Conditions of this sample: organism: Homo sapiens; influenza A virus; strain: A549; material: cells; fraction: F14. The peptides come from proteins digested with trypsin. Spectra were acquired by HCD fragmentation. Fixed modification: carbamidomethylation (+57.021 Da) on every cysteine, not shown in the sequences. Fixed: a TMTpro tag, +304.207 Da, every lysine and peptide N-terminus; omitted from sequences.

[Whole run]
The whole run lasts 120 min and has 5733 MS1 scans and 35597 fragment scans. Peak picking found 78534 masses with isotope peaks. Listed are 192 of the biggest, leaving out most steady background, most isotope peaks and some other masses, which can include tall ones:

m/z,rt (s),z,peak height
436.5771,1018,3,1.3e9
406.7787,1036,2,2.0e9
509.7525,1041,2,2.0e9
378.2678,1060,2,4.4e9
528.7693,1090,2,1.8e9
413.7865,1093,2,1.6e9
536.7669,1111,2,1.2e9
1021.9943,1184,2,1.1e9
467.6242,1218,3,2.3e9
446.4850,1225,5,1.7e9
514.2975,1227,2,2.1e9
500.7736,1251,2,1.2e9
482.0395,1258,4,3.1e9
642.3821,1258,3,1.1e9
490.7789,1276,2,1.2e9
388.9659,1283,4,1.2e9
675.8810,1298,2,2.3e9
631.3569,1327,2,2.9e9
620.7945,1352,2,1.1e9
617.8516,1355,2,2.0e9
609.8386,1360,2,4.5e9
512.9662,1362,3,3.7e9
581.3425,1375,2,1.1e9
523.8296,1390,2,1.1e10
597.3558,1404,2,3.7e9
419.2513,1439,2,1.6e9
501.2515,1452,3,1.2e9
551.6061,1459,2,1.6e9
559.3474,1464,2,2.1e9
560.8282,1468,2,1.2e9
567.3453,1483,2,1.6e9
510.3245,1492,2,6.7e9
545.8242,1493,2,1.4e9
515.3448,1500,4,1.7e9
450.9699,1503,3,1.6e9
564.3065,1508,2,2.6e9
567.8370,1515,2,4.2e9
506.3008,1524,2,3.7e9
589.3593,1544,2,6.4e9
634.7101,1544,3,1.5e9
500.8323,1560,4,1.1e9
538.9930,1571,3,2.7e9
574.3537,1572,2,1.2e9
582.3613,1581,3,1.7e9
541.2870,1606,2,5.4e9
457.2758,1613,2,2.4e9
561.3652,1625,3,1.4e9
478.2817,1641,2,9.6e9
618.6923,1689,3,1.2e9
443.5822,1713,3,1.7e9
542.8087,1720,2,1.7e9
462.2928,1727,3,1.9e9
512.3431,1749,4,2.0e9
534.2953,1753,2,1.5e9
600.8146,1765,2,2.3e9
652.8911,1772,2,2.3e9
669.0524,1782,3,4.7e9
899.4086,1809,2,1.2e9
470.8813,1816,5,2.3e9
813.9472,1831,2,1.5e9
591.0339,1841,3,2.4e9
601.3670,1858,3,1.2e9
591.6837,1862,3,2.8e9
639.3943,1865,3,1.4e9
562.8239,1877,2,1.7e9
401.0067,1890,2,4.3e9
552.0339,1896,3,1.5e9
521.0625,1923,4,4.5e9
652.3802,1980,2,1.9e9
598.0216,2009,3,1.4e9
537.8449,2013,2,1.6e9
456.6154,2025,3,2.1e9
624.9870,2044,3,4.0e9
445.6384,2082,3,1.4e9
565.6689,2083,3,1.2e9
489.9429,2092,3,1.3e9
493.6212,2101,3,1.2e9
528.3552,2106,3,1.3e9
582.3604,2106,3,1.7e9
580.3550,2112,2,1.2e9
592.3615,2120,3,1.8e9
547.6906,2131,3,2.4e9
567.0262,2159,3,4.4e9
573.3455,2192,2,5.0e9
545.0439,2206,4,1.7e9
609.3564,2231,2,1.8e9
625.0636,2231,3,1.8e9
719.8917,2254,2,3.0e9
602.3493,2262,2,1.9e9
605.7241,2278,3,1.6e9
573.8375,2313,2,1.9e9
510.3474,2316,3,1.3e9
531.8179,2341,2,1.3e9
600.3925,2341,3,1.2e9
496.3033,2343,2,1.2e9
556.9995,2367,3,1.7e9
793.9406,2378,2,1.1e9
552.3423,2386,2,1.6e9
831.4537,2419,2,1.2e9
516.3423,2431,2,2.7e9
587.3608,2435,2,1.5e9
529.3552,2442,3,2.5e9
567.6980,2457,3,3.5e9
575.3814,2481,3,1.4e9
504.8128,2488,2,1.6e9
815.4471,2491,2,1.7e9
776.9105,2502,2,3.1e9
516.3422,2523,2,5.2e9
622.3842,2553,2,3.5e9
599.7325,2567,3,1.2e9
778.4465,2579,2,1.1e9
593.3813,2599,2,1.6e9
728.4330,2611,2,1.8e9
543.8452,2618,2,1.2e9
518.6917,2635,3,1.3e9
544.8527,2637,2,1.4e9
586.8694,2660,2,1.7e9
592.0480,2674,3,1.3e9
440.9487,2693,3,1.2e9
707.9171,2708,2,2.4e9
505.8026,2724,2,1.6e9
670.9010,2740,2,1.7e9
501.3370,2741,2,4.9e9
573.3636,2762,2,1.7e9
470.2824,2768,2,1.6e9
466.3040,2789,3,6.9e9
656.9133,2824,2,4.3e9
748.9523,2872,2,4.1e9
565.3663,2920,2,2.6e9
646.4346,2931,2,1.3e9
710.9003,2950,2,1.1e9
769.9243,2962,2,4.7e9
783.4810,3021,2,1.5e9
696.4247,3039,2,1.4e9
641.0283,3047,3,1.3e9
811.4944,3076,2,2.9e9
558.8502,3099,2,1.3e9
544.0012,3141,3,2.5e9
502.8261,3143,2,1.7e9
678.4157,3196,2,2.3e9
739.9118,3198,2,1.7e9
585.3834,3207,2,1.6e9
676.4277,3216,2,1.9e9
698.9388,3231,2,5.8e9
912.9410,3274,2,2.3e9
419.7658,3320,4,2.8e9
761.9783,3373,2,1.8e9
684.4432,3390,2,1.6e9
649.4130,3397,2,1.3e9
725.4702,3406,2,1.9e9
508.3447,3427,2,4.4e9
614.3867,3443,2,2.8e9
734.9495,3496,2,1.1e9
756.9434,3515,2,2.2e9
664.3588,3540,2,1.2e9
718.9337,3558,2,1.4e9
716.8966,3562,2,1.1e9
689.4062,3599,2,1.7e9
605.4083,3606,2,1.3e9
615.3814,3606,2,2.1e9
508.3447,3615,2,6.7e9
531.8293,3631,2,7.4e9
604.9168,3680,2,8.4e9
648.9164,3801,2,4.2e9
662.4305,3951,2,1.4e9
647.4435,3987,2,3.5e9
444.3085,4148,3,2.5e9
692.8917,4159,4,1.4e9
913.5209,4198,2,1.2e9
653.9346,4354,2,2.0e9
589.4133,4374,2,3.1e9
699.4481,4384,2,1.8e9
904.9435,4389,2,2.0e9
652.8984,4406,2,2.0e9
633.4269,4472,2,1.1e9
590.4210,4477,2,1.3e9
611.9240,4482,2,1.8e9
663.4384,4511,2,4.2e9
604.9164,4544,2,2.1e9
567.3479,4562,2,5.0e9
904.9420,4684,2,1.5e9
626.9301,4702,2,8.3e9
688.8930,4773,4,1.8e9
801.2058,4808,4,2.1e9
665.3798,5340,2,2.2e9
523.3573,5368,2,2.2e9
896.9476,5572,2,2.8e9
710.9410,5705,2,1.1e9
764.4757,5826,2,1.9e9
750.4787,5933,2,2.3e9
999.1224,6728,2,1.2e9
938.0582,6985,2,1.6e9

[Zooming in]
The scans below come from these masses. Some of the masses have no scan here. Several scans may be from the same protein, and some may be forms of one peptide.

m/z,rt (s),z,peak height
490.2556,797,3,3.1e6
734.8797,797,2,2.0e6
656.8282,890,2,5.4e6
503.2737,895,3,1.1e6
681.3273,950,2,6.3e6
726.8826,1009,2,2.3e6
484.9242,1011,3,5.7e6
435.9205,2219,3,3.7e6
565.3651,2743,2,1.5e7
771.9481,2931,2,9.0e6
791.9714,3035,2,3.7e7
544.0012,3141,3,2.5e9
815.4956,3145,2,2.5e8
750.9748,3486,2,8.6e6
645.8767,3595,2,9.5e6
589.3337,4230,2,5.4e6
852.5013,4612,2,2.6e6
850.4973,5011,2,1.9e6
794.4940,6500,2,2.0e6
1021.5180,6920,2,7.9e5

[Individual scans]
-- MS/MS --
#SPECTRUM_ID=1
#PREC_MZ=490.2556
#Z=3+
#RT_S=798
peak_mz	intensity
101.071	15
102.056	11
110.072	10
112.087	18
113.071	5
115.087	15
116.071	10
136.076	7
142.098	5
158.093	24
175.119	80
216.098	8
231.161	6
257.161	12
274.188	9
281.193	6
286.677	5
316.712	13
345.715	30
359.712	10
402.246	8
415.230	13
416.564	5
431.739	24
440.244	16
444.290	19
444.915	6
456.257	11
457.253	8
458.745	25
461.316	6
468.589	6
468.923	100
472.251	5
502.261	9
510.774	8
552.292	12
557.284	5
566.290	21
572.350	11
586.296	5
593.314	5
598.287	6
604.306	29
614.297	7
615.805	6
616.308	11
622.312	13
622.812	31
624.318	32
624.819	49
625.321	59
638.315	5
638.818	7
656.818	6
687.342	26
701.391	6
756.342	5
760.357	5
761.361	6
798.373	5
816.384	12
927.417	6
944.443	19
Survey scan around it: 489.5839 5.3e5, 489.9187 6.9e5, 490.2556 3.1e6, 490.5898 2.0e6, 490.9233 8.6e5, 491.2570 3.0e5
Annotated peaks: 468.923 = precursor-CH4SO³⁺, 175.119 = y1, 604.306 = y5, 687.342 = y6-CH4SO, 158.093 = y1-NH3, 944.443 = y8-CH4SO, 112.087 = R-NH3 immonium, 101.071 = Q immonium, 816.384 = y7-CH4SO, 257.161 = y2-NH3, 572.350 = b2-NH3, 102.056 = E immonium, 359.712 = b3²⁺, 274.188 = y2, 402.246 = y3, 638.818 = b8-H2O²⁺, 231.161 = b1²⁺, 461.316 = b1, 598.287 = b7²⁺, 701.391 = b3-NH3, 286.677 = b2-NH3²⁺, 472.251 = y4-NH3, 586.296 = y5-H2O
ID: RQEM(ox)DSQVR, almost certain, 99%

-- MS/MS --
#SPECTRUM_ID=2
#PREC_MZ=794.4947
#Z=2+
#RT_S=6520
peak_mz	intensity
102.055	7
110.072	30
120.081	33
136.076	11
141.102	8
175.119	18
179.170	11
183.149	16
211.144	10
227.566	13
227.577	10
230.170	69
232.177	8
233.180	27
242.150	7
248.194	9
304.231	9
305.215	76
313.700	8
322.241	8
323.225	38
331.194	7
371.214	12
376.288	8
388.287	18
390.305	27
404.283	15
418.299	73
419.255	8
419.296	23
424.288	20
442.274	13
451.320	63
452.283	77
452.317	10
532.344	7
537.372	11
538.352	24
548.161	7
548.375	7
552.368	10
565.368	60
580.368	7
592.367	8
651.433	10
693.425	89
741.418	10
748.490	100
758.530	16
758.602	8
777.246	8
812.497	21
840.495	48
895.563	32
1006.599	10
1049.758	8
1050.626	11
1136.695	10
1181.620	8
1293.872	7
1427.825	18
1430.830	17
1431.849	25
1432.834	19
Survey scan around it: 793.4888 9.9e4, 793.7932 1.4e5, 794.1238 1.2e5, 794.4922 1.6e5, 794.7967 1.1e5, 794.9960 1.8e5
Annotated peaks: 748.490 = y4, 693.425 = b3, 452.283 = b1, 305.215 = tag ion, 451.320 = y1, 565.368 = b2, 840.495 = b4, 120.081 = F immonium, 895.563 = y5, 538.352 = y2, 812.497 = a4, 424.288 = a1, 183.149 = internal PL-CO, 537.372 = a2, 1050.626 = b6, 651.433 = y3, 1136.695 = y7, 1006.599 = y6-NH3, 211.144 = internal PL, 242.150 = internal IQ
ID: FIQFPLSK, almost certain, 99%

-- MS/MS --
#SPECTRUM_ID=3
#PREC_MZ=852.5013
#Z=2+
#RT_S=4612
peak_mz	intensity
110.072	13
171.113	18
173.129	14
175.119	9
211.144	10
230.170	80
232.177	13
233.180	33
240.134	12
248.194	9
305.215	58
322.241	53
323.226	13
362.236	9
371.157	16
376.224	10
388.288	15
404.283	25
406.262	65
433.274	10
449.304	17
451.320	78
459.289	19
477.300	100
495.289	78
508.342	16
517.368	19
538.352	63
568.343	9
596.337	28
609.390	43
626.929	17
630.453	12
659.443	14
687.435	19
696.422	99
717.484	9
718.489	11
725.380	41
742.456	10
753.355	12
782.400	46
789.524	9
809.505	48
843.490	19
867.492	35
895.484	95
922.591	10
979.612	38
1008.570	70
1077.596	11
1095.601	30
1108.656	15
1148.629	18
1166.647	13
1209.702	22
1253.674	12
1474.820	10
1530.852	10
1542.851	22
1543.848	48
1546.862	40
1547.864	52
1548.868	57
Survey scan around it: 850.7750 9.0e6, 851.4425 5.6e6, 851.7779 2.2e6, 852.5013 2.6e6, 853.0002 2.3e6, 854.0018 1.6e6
Annotated peaks: 696.422 = y4, 895.484 = b5, 495.289 = b1, 451.320 = y1, 1008.570 = b6, 538.352 = y2, 305.215 = tag ion, 809.505 = y5, 782.400 = b4, 609.390 = y3, 725.380 = b3, 979.612 = y7, 867.492 = a5, 1095.601 = b7, 596.337 = b2, 1209.702 = y9, 843.490 = precursor-H2O²⁺, 1148.629 = b8-H2O, 171.113 = internal GL, 1108.656 = y8, 1166.647 = b8, 1253.674 = b9, 1077.596 = b7-H2O, 922.591 = y6, 568.343 = a2
ID: W(kyn)TEGLISASK, highly likely, 90%

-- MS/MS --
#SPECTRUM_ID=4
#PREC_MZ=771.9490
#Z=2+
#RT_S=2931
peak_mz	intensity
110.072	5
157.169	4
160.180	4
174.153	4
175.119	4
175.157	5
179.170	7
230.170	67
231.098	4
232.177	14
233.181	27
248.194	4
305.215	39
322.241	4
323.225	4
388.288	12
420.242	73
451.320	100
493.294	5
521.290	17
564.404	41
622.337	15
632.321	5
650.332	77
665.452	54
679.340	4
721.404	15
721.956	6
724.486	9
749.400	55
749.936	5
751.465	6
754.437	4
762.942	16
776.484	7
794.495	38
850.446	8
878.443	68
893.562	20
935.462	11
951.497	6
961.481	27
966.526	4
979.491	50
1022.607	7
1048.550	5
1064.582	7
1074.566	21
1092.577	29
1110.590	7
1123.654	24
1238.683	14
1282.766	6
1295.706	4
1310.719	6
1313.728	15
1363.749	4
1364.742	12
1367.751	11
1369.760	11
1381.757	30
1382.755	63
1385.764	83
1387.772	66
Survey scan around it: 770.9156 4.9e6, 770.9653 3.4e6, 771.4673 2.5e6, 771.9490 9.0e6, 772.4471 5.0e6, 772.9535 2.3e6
Annotated peaks: 451.320 = y1, 650.332 = b3, 420.242 = b1, 878.443 = b5, 749.400 = b4, 665.452 = y3, 979.491 = b6, 564.404 = y2, 305.215 = tag ion, 794.495 = y4, 1092.577 = b7, 961.481 = b6-H2O, 1123.654 = y7, 1074.566 = b7-H2O, 893.562 = y5, 521.290 = b2, 762.942 = precursor-H2O²⁺, 721.404 = a4, 622.337 = a3, 850.446 = a5, 1022.607 = y6, 776.484 = y4-H2O, 1064.582 = a7, 951.497 = a6, 493.294 = a2, 632.321 = b3-H2O, 231.098 = internal TE
ID: DTEVETLK, almost certain, 99%

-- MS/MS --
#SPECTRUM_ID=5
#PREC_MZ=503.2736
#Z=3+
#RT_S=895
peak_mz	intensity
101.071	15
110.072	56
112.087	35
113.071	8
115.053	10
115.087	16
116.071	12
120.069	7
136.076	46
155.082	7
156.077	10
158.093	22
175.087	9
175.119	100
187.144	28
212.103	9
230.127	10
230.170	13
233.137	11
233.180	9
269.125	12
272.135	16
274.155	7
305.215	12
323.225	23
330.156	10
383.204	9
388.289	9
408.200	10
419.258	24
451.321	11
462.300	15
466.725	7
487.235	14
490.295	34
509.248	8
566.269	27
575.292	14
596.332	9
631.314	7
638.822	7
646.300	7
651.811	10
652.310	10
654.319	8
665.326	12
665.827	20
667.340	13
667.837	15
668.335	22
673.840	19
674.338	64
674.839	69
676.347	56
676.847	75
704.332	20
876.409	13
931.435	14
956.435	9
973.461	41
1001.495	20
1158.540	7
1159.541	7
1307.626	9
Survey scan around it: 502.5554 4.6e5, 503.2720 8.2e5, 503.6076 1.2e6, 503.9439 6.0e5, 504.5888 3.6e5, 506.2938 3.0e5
Annotated peaks: 175.119 = y1, 136.076 = Y immonium, 112.087 = R-NH3 immonium, 490.295 = b3, 566.269 = y5, 419.258 = b2, 158.093 = y1-NH3, 1001.495 = y9-NH3, 272.135 = y2-NH3, 462.300 = a3, 305.215 = tag ion, 269.125 = internal PGN, 509.248 = y4
ID: GGAPGNR(me2)GGYNR, less likely, 30%

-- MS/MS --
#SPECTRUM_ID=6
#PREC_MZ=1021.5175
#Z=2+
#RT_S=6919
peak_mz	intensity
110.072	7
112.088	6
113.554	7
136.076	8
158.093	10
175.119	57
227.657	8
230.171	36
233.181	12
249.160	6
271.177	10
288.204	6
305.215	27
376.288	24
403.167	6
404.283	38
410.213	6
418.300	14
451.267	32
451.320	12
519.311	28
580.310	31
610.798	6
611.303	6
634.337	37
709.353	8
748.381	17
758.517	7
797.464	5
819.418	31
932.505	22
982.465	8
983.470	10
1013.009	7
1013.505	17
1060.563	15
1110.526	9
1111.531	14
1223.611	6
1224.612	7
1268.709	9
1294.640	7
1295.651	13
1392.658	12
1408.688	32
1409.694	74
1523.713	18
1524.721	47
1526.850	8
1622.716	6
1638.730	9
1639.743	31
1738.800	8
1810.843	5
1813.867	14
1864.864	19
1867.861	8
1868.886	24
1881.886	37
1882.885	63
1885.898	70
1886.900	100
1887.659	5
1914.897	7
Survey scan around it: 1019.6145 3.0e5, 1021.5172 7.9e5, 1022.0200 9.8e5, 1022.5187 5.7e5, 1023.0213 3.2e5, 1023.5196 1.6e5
Annotated peaks: 175.119 = y1, 404.283 = b1, 634.337 = b3, 451.267 = y3, 1408.688 = y11, 580.310 = y4, 819.418 = b5, 519.311 = b2, 305.215 = tag ion, 376.288 = a1, 932.505 = b6, 1523.713 = y12, 748.381 = b4, 1060.563 = b7, 158.093 = y1-NH3, 271.177 = y2-NH3, 983.470 = y7 M+1, 1110.526 = y8, 982.465 = y7, 136.076 = Y immonium, 709.353 = y5, 1224.612 = y9 M+1, 1013.009 = precursor-NH3²⁺, 1294.640 = y10, 112.088 = R-NH3 immonium, 1223.611 = y9, 288.204 = y2, 403.167 = internal CLE
ID: VDDNALQCLEEYLR, almost certain, 99%

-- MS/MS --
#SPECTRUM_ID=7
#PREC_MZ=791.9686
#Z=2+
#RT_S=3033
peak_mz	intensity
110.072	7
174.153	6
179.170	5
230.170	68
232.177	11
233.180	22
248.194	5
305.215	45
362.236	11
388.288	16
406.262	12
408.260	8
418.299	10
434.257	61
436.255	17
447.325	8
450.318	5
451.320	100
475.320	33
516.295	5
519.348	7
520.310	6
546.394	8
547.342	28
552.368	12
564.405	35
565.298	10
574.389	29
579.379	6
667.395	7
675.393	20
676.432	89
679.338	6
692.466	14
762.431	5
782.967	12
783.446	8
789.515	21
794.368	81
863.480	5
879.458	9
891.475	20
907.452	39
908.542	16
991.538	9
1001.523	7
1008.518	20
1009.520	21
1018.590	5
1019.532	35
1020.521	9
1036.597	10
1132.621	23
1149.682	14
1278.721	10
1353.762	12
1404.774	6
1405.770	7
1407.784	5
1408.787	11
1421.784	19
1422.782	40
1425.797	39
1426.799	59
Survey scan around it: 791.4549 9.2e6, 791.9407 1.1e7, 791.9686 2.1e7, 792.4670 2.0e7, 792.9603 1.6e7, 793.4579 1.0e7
Annotated peaks: 451.320 = y1, 434.257 = b1, 305.215 = tag ion, 1019.532 = b6, 564.405 = y2, 547.342 = b2, 1132.621 = b7, 891.475 = b5, 908.542 = y5, 1149.682 = y7, 692.466 = y3, 406.262 = a1, 782.967 = precursor-H2O²⁺, 1036.597 = y6, 991.538 = a6, 546.394 = y2-H2O, 1001.523 = b6-H2O, 519.348 = a2, 1018.590 = y6-H2O, 863.480 = a5
ID: ELQDTQLK, almost certain, 98%
Probable second peptide in the scan: MENDLPQK (2+, m/z 791.94): 565.298 = b2, 579.379 = y2, 676.432 = y3, 679.338 = b3, 789.515 = y4, 794.368 = b4, 907.452 = b5

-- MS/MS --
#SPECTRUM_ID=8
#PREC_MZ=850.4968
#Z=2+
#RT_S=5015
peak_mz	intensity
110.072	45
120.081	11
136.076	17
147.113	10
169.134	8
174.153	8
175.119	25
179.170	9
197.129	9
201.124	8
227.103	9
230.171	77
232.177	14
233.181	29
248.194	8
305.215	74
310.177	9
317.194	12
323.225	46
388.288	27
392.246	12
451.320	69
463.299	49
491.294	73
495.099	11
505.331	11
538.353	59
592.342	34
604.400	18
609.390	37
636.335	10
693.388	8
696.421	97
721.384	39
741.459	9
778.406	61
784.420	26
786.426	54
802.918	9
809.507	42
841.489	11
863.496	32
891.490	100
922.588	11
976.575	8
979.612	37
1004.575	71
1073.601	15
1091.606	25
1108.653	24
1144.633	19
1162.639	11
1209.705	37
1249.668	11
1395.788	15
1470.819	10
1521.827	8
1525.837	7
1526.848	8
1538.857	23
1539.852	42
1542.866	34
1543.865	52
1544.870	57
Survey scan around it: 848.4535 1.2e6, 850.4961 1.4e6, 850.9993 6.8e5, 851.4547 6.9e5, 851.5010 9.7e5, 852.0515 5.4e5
Relative to scan 3, this peptide measures about 4.01 Da lighter. Recurring here: scan 3's y2, y3, y4, y5, y6, y7, y8 and y9. Shifted by that mass: that scan's b2 to 592.342, b3 to 721.384, b4 to 778.406, b5 to 891.490, b6 to 1004.575.
Annotated peaks: 891.490 = b5, 696.421 = y4, 305.215 = tag ion, 491.294 = b1, 1004.575 = b6, 451.320 = y1, 778.406 = b4, 538.353 = y2, 463.299 = a1, 809.507 = y5, 721.384 = b3, 979.612 = y7, 609.390 = y3, 1209.705 = y9, 592.342 = b2, 863.496 = a5, 1091.606 = b7, 1108.653 = y8, 1144.633 = b8-H2O, 1073.601 = b7-H2O, 1249.668 = b9, 1162.639 = b8, 922.588 = y6, 841.489 = precursor-H2O²⁺, 693.388 = a3, 976.575 = a6, 201.124 = internal IS
ID: WTEGLISASK, almost certain, 99%

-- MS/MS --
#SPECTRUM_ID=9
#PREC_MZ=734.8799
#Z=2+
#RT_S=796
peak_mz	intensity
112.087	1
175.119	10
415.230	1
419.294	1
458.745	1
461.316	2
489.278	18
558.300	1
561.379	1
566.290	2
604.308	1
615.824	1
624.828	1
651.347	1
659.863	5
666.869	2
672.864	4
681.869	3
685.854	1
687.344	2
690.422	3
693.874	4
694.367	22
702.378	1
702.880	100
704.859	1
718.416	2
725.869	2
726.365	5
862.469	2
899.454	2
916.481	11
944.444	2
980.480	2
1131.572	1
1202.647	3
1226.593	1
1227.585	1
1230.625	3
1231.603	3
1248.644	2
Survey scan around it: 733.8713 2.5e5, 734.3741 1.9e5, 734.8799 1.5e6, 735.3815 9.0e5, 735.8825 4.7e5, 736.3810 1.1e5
Same neutral mass as scan 1, in a different charge state and at about the same time. Recurring here: that scan's b1, y1 and y5.
Annotated peaks: 702.880 = precursor-CH4SO²⁺, 489.278 = y4, 916.481 = b5-CH4SO, 175.119 = y1, 726.365 = precursor-NH3²⁺, 690.422 = a3, 461.316 = b1, 944.444 = y8-CH4SO, 980.480 = b5, 725.869 = precursor-H2O²⁺, 718.416 = b3, 687.344 = y6-CH4SO, 112.087 = R-NH3 immonium, 604.308 = y5, 1131.572 = b7-CH4SO, 561.379 = a2
ID: RQEM(ox)DSQVR, almost certain, 99%

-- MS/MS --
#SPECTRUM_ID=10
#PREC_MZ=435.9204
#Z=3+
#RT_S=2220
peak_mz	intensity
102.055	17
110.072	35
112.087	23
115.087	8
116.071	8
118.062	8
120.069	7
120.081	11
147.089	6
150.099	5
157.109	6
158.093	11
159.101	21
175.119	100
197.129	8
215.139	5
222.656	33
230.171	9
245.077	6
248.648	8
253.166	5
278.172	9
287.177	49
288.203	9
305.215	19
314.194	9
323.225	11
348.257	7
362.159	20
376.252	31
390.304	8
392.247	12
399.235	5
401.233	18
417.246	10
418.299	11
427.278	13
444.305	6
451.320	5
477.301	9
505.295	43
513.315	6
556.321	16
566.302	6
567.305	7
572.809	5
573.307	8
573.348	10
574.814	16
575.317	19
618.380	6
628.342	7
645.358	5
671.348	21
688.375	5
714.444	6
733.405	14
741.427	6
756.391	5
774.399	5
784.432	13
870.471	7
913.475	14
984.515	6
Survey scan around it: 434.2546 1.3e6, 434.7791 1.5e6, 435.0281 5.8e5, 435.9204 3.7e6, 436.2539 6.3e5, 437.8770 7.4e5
Annotated peaks: 175.119 = y1, 287.177 = y4²⁺, 505.295 = b2, 222.656 = y3²⁺, 376.252 = b1, 112.087 = R-NH3 immonium, 671.348 = y5-NH3, 305.215 = tag ion, 401.233 = y6²⁺, 102.055 = E immonium, 556.321 = y4-NH3, 913.475 = y7-NH3, 733.405 = b4, 427.278 = y3-NH3, 784.432 = y6-NH3, 158.093 = y1-NH3, 573.348 = y4, 314.194 = y2-NH3, 477.301 = a2, 278.172 = y4-H2O²⁺, 348.257 = a1, 444.305 = y3, 618.380 = b3, 157.109 = y1-H2O, 245.077 = internal DE, 399.235 = internal ELR, 688.375 = y5
ID: AELDELRR, almost certain, 99%

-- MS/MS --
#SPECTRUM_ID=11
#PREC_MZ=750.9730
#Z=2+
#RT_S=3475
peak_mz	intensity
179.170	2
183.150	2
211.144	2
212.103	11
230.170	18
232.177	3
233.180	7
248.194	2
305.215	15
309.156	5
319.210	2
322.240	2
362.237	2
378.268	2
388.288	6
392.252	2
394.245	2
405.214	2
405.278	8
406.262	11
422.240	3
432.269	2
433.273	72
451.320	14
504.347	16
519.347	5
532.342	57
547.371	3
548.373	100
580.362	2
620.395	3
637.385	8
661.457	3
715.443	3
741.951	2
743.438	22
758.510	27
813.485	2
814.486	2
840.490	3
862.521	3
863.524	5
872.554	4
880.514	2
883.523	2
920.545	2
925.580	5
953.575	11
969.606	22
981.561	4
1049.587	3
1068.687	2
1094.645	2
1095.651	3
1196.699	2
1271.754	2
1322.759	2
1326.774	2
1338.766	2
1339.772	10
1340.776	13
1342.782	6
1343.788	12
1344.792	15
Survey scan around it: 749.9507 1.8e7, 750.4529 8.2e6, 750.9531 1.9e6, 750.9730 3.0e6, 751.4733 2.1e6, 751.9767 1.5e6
Annotated peaks: 548.373 = y2, 433.273 = b1, 532.342 = b2, 758.510 = y4, 969.606 = y6, 743.438 = b4, 504.347 = a2, 305.215 = tag ion, 451.320 = y1, 953.575 = b6, 212.103 = internal PN, 405.278 = a1, 925.580 = a6, 309.156 = internal PNP, 872.554 = y5, 715.443 = a4, 422.240 = internal PNPL, 661.457 = y3, 840.490 = b5, 183.150 = internal PL-CO, 211.144 = internal PL
ID: QVPNPLPK, almost certain, 99%

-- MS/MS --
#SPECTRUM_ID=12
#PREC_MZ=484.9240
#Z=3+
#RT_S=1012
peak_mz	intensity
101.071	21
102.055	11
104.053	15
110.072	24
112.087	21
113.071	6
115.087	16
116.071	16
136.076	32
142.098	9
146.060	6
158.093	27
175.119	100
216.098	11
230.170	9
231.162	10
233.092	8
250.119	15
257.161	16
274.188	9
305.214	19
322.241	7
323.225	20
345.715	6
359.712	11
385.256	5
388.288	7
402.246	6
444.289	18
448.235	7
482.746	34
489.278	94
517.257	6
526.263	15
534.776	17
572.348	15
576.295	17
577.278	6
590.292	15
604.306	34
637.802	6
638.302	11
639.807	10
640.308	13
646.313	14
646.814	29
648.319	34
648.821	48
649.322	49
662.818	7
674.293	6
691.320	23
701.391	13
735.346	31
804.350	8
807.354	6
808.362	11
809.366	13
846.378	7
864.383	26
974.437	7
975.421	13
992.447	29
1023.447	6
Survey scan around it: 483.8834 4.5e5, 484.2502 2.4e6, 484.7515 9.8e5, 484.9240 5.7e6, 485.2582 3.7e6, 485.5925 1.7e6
Against scan 1, the neutral mass is about 15.99 Da lighter. The peaks in common include that scan's b1²⁺, b3²⁺, y1, y2, y3 and y5. Shifted by that mass, divided by the ion's charge: scan 1's b7²⁺ to 590.292.
Annotated peaks: 175.119 = y1, 489.278 = y4, 482.746 = b5²⁺, 604.306 = y5, 735.346 = y6, 992.447 = y8, 158.093 = y1-NH3, 864.383 = y7, 101.071 = Q immonium, 112.087 = R-NH3 immonium, 305.214 = tag ion, 257.161 = y2-NH3, 572.348 = b2-NH3, 104.053 = M immonium, 526.263 = b6²⁺, 590.292 = b7²⁺, 975.421 = y8-NH3, 701.391 = b3-NH3, 102.055 = E immonium, 216.098 = internal SQ, 359.712 = b3²⁺, 231.162 = b1²⁺, 274.188 = y2, 846.378 = y7-H2O, 974.437 = y8-H2O, 517.257 = b6-H2O²⁺, 402.246 = y3
ID: RQEMDSQVR, almost certain, 99%

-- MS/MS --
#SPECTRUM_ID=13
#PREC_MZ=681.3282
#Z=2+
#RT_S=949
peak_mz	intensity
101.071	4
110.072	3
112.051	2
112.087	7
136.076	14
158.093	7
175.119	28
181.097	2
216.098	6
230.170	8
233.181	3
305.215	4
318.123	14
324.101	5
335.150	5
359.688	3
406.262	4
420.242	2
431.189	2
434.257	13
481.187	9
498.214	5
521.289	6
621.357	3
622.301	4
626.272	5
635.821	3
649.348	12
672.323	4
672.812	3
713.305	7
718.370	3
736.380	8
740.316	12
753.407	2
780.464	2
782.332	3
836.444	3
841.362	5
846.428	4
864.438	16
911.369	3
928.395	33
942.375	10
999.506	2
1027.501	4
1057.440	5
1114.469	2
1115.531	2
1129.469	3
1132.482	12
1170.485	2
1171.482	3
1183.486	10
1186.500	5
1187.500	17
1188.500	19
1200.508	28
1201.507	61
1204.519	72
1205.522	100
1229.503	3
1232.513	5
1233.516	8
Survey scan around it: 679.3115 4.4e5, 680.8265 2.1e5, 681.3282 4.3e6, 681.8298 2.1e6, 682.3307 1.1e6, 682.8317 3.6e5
Annotated peaks: 928.395 = y7, 175.119 = y1, 864.438 = b5, 136.076 = Y immonium, 318.123 = y2-NH3, 434.257 = b1, 649.348 = b3, 481.187 = y3-NH3, 736.380 = b4, 112.087 = R-NH3 immonium, 713.305 = y5, 158.093 = y1-NH3, 521.289 = b2, 626.272 = y4, 498.214 = y3, 335.150 = y2, 841.362 = y6, 846.428 = b5-H2O, 406.262 = a1, 672.323 = precursor-H2O²⁺, 101.071 = Q immonium, 305.215 = tag ion, 1027.501 = b6, 718.370 = b4-H2O, 836.444 = a5, 672.812 = precursor-NH3²⁺, 911.369 = y7-NH3, 621.357 = a3, 431.189 = internal SQSQ, 999.506 = a6
ID: ESQSQYCR, almost certain, 99%

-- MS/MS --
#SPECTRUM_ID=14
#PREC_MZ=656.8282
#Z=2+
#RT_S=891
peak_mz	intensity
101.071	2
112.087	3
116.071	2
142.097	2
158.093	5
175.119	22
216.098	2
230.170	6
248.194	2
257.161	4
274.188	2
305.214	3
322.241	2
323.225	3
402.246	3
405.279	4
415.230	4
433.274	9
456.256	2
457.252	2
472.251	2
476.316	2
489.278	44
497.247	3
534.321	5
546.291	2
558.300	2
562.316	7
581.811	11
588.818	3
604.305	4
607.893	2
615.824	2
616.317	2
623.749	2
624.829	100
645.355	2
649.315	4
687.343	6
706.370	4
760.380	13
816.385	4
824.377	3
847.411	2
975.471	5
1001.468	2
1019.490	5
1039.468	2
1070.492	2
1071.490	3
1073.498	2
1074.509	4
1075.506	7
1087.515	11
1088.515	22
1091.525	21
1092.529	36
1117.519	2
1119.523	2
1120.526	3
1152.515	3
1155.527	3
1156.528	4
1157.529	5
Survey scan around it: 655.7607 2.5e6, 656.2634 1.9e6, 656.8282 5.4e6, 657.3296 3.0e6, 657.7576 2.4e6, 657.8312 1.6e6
Against scan 1, the neutral mass is about 156.10 Da lighter. Recurring here: scan 1's y1, y2, y3 and y5.
Annotated peaks: 624.829 = precursor-CH4SO²⁺, 489.278 = y4, 175.119 = y1, 760.380 = b4-CH4SO, 433.274 = b1, 562.316 = b2, 687.343 = y6-CH4SO, 534.321 = a2, 975.471 = b6-CH4SO, 158.093 = y1-NH3, 257.161 = y2-NH3, 816.385 = y7-CH4SO, 405.279 = a1, 604.305 = y5, 305.214 = tag ion, 824.377 = b4, 112.087 = R-NH3 immonium, 402.246 = y3, 1120.526 = b7-H2O, 847.411 = b5-CH4SO, 274.188 = y2, 645.355 = b3-CH4SO, 101.071 = Q immonium, 472.251 = y4-NH3, 1039.468 = b6
ID: QEM(ox)DSQVR, almost certain, 99%

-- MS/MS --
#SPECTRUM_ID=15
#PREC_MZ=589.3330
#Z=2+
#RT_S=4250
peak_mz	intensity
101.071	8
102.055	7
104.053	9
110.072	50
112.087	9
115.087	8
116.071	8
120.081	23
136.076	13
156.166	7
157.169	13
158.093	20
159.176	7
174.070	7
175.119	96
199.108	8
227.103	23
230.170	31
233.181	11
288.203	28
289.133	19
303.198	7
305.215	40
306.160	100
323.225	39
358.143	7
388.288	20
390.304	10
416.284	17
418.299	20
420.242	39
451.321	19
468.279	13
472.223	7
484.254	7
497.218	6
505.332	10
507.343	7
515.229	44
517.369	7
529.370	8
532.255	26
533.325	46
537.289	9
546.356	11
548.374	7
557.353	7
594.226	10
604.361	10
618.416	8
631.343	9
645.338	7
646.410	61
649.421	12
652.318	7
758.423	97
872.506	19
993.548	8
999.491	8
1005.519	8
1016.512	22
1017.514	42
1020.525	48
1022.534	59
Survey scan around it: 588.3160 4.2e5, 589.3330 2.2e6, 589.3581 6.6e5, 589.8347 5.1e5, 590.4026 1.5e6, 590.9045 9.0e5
Annotated peaks: 306.160 = y2, 758.423 = y6, 175.119 = y1, 646.410 = b3, 533.325 = b2, 515.229 = y4-NH3, 305.215 = tag ion, 420.242 = b1, 532.255 = y4, 227.103 = internal PE, 158.093 = y1-NH3, 872.506 = b5, 289.133 = y2-NH3, 505.332 = a2, 104.053 = M immonium, 112.087 = R-NH3 immonium, 618.416 = a3, 199.108 = internal PE-CO, 645.338 = y5, 358.143 = internal PEM, 102.055 = E immonium
ID: DLLPEMR, highly likely, 95%

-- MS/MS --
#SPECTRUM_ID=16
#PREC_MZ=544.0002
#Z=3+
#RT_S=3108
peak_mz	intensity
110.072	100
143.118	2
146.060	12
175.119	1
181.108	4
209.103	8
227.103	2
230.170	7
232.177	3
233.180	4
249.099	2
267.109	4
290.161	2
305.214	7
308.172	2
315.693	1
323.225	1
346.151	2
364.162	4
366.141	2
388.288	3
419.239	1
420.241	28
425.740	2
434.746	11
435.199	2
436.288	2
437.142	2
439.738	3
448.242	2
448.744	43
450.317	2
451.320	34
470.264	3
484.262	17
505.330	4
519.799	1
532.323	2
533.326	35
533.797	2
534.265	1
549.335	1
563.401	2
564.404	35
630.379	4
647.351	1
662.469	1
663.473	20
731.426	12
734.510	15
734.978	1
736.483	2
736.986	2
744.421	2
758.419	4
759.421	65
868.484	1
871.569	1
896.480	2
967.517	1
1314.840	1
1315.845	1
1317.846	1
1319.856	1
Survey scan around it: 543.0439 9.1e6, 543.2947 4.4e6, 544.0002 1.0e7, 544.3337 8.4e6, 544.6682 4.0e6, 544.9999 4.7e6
Annotated peaks: 110.072 = H immonium, 759.421 = b4, 448.744 = b5²⁺, 533.326 = b2, 564.404 = y2, 451.320 = y1, 420.241 = b1, 663.473 = y3, 484.262 = b6²⁺, 734.510 = y4, 731.426 = a4, 209.103 = internal HA, 305.214 = tag ion, 267.109 = internal EH, 364.162 = internal PEH, 630.379 = b3, 505.330 = a2, 181.108 = internal HA-CO, 439.738 = b5-H2O²⁺, 436.288 = y5²⁺, 533.797 = b7²⁺, 308.172 = internal HAV, 435.199 = internal PEHA, 227.103 = internal PE, 896.480 = b5, 346.151 = internal PEH-H2O, 249.099 = internal EH-H2O, 967.517 = b6, 871.569 = y5, 549.335 = y7²⁺, 534.265 = internal PEHAV, 868.484 = a5, 647.351 = internal PEHAVL
ID: DLPEHAVLK, almost certain, 99%

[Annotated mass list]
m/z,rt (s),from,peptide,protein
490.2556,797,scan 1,RQEM(ox)DSQVR,HIP1
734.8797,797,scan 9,RQEM(ox)DSQVR,HIP1
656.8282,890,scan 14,QEM(ox)DSQVR,HIP1
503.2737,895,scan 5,GGAPGNR(me2)GGYNR (only a guess),"HNRNPU, if the peptide is right"
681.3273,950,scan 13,ESQSQYCR,GCNT3
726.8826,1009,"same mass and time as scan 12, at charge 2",RQEMDSQVR,HIP1
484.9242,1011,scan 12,RQEMDSQVR,HIP1
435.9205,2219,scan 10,AELDELRR,HIP1
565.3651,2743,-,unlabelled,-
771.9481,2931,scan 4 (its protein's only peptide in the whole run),DTEVETLK,ZWILCH (rests on one peptide)
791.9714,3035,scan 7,ELQDTQLK,HIP1
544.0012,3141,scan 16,DLPEHAVLK,HNRNPU
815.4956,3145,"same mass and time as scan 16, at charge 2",DLPEHAVLK,HNRNPU
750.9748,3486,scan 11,QVPNPLPK,HIP1
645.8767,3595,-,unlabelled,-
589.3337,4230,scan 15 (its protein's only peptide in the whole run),DLLPEMR,RNASET2 (rests on one peptide)
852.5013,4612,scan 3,W(kyn)TEGLISASK,HIP1 (or a close relative)
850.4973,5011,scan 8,WTEGLISASK,HIP1 (or a close relative)
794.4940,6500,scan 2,FIQFPLSK,GCNT3
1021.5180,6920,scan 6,VDDNALQCLEEYLR,GCNT3

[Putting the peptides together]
- Scans 1, 3, 7, 8, 9, 10, 11, 12 and 14: 6 peptides of Huntingtin-interacting protein 1 (HIP1, O00291). These scans cover residues 10-17, 435-442, 597-604, 868-877 and 978-986 of its 1037 residues. 1 of the peptides could also come from a close relative.
- Scans 2, 6 and 13: 3 peptides of Beta-1,3-galactosyl-O-glycosyl-glycoprotein beta-1,6-N-acetylglucosaminyltransferase 3 (GCNT3, O95395). These scans cover residues 46-53, 119-126 and 416-429 of its 438 residues.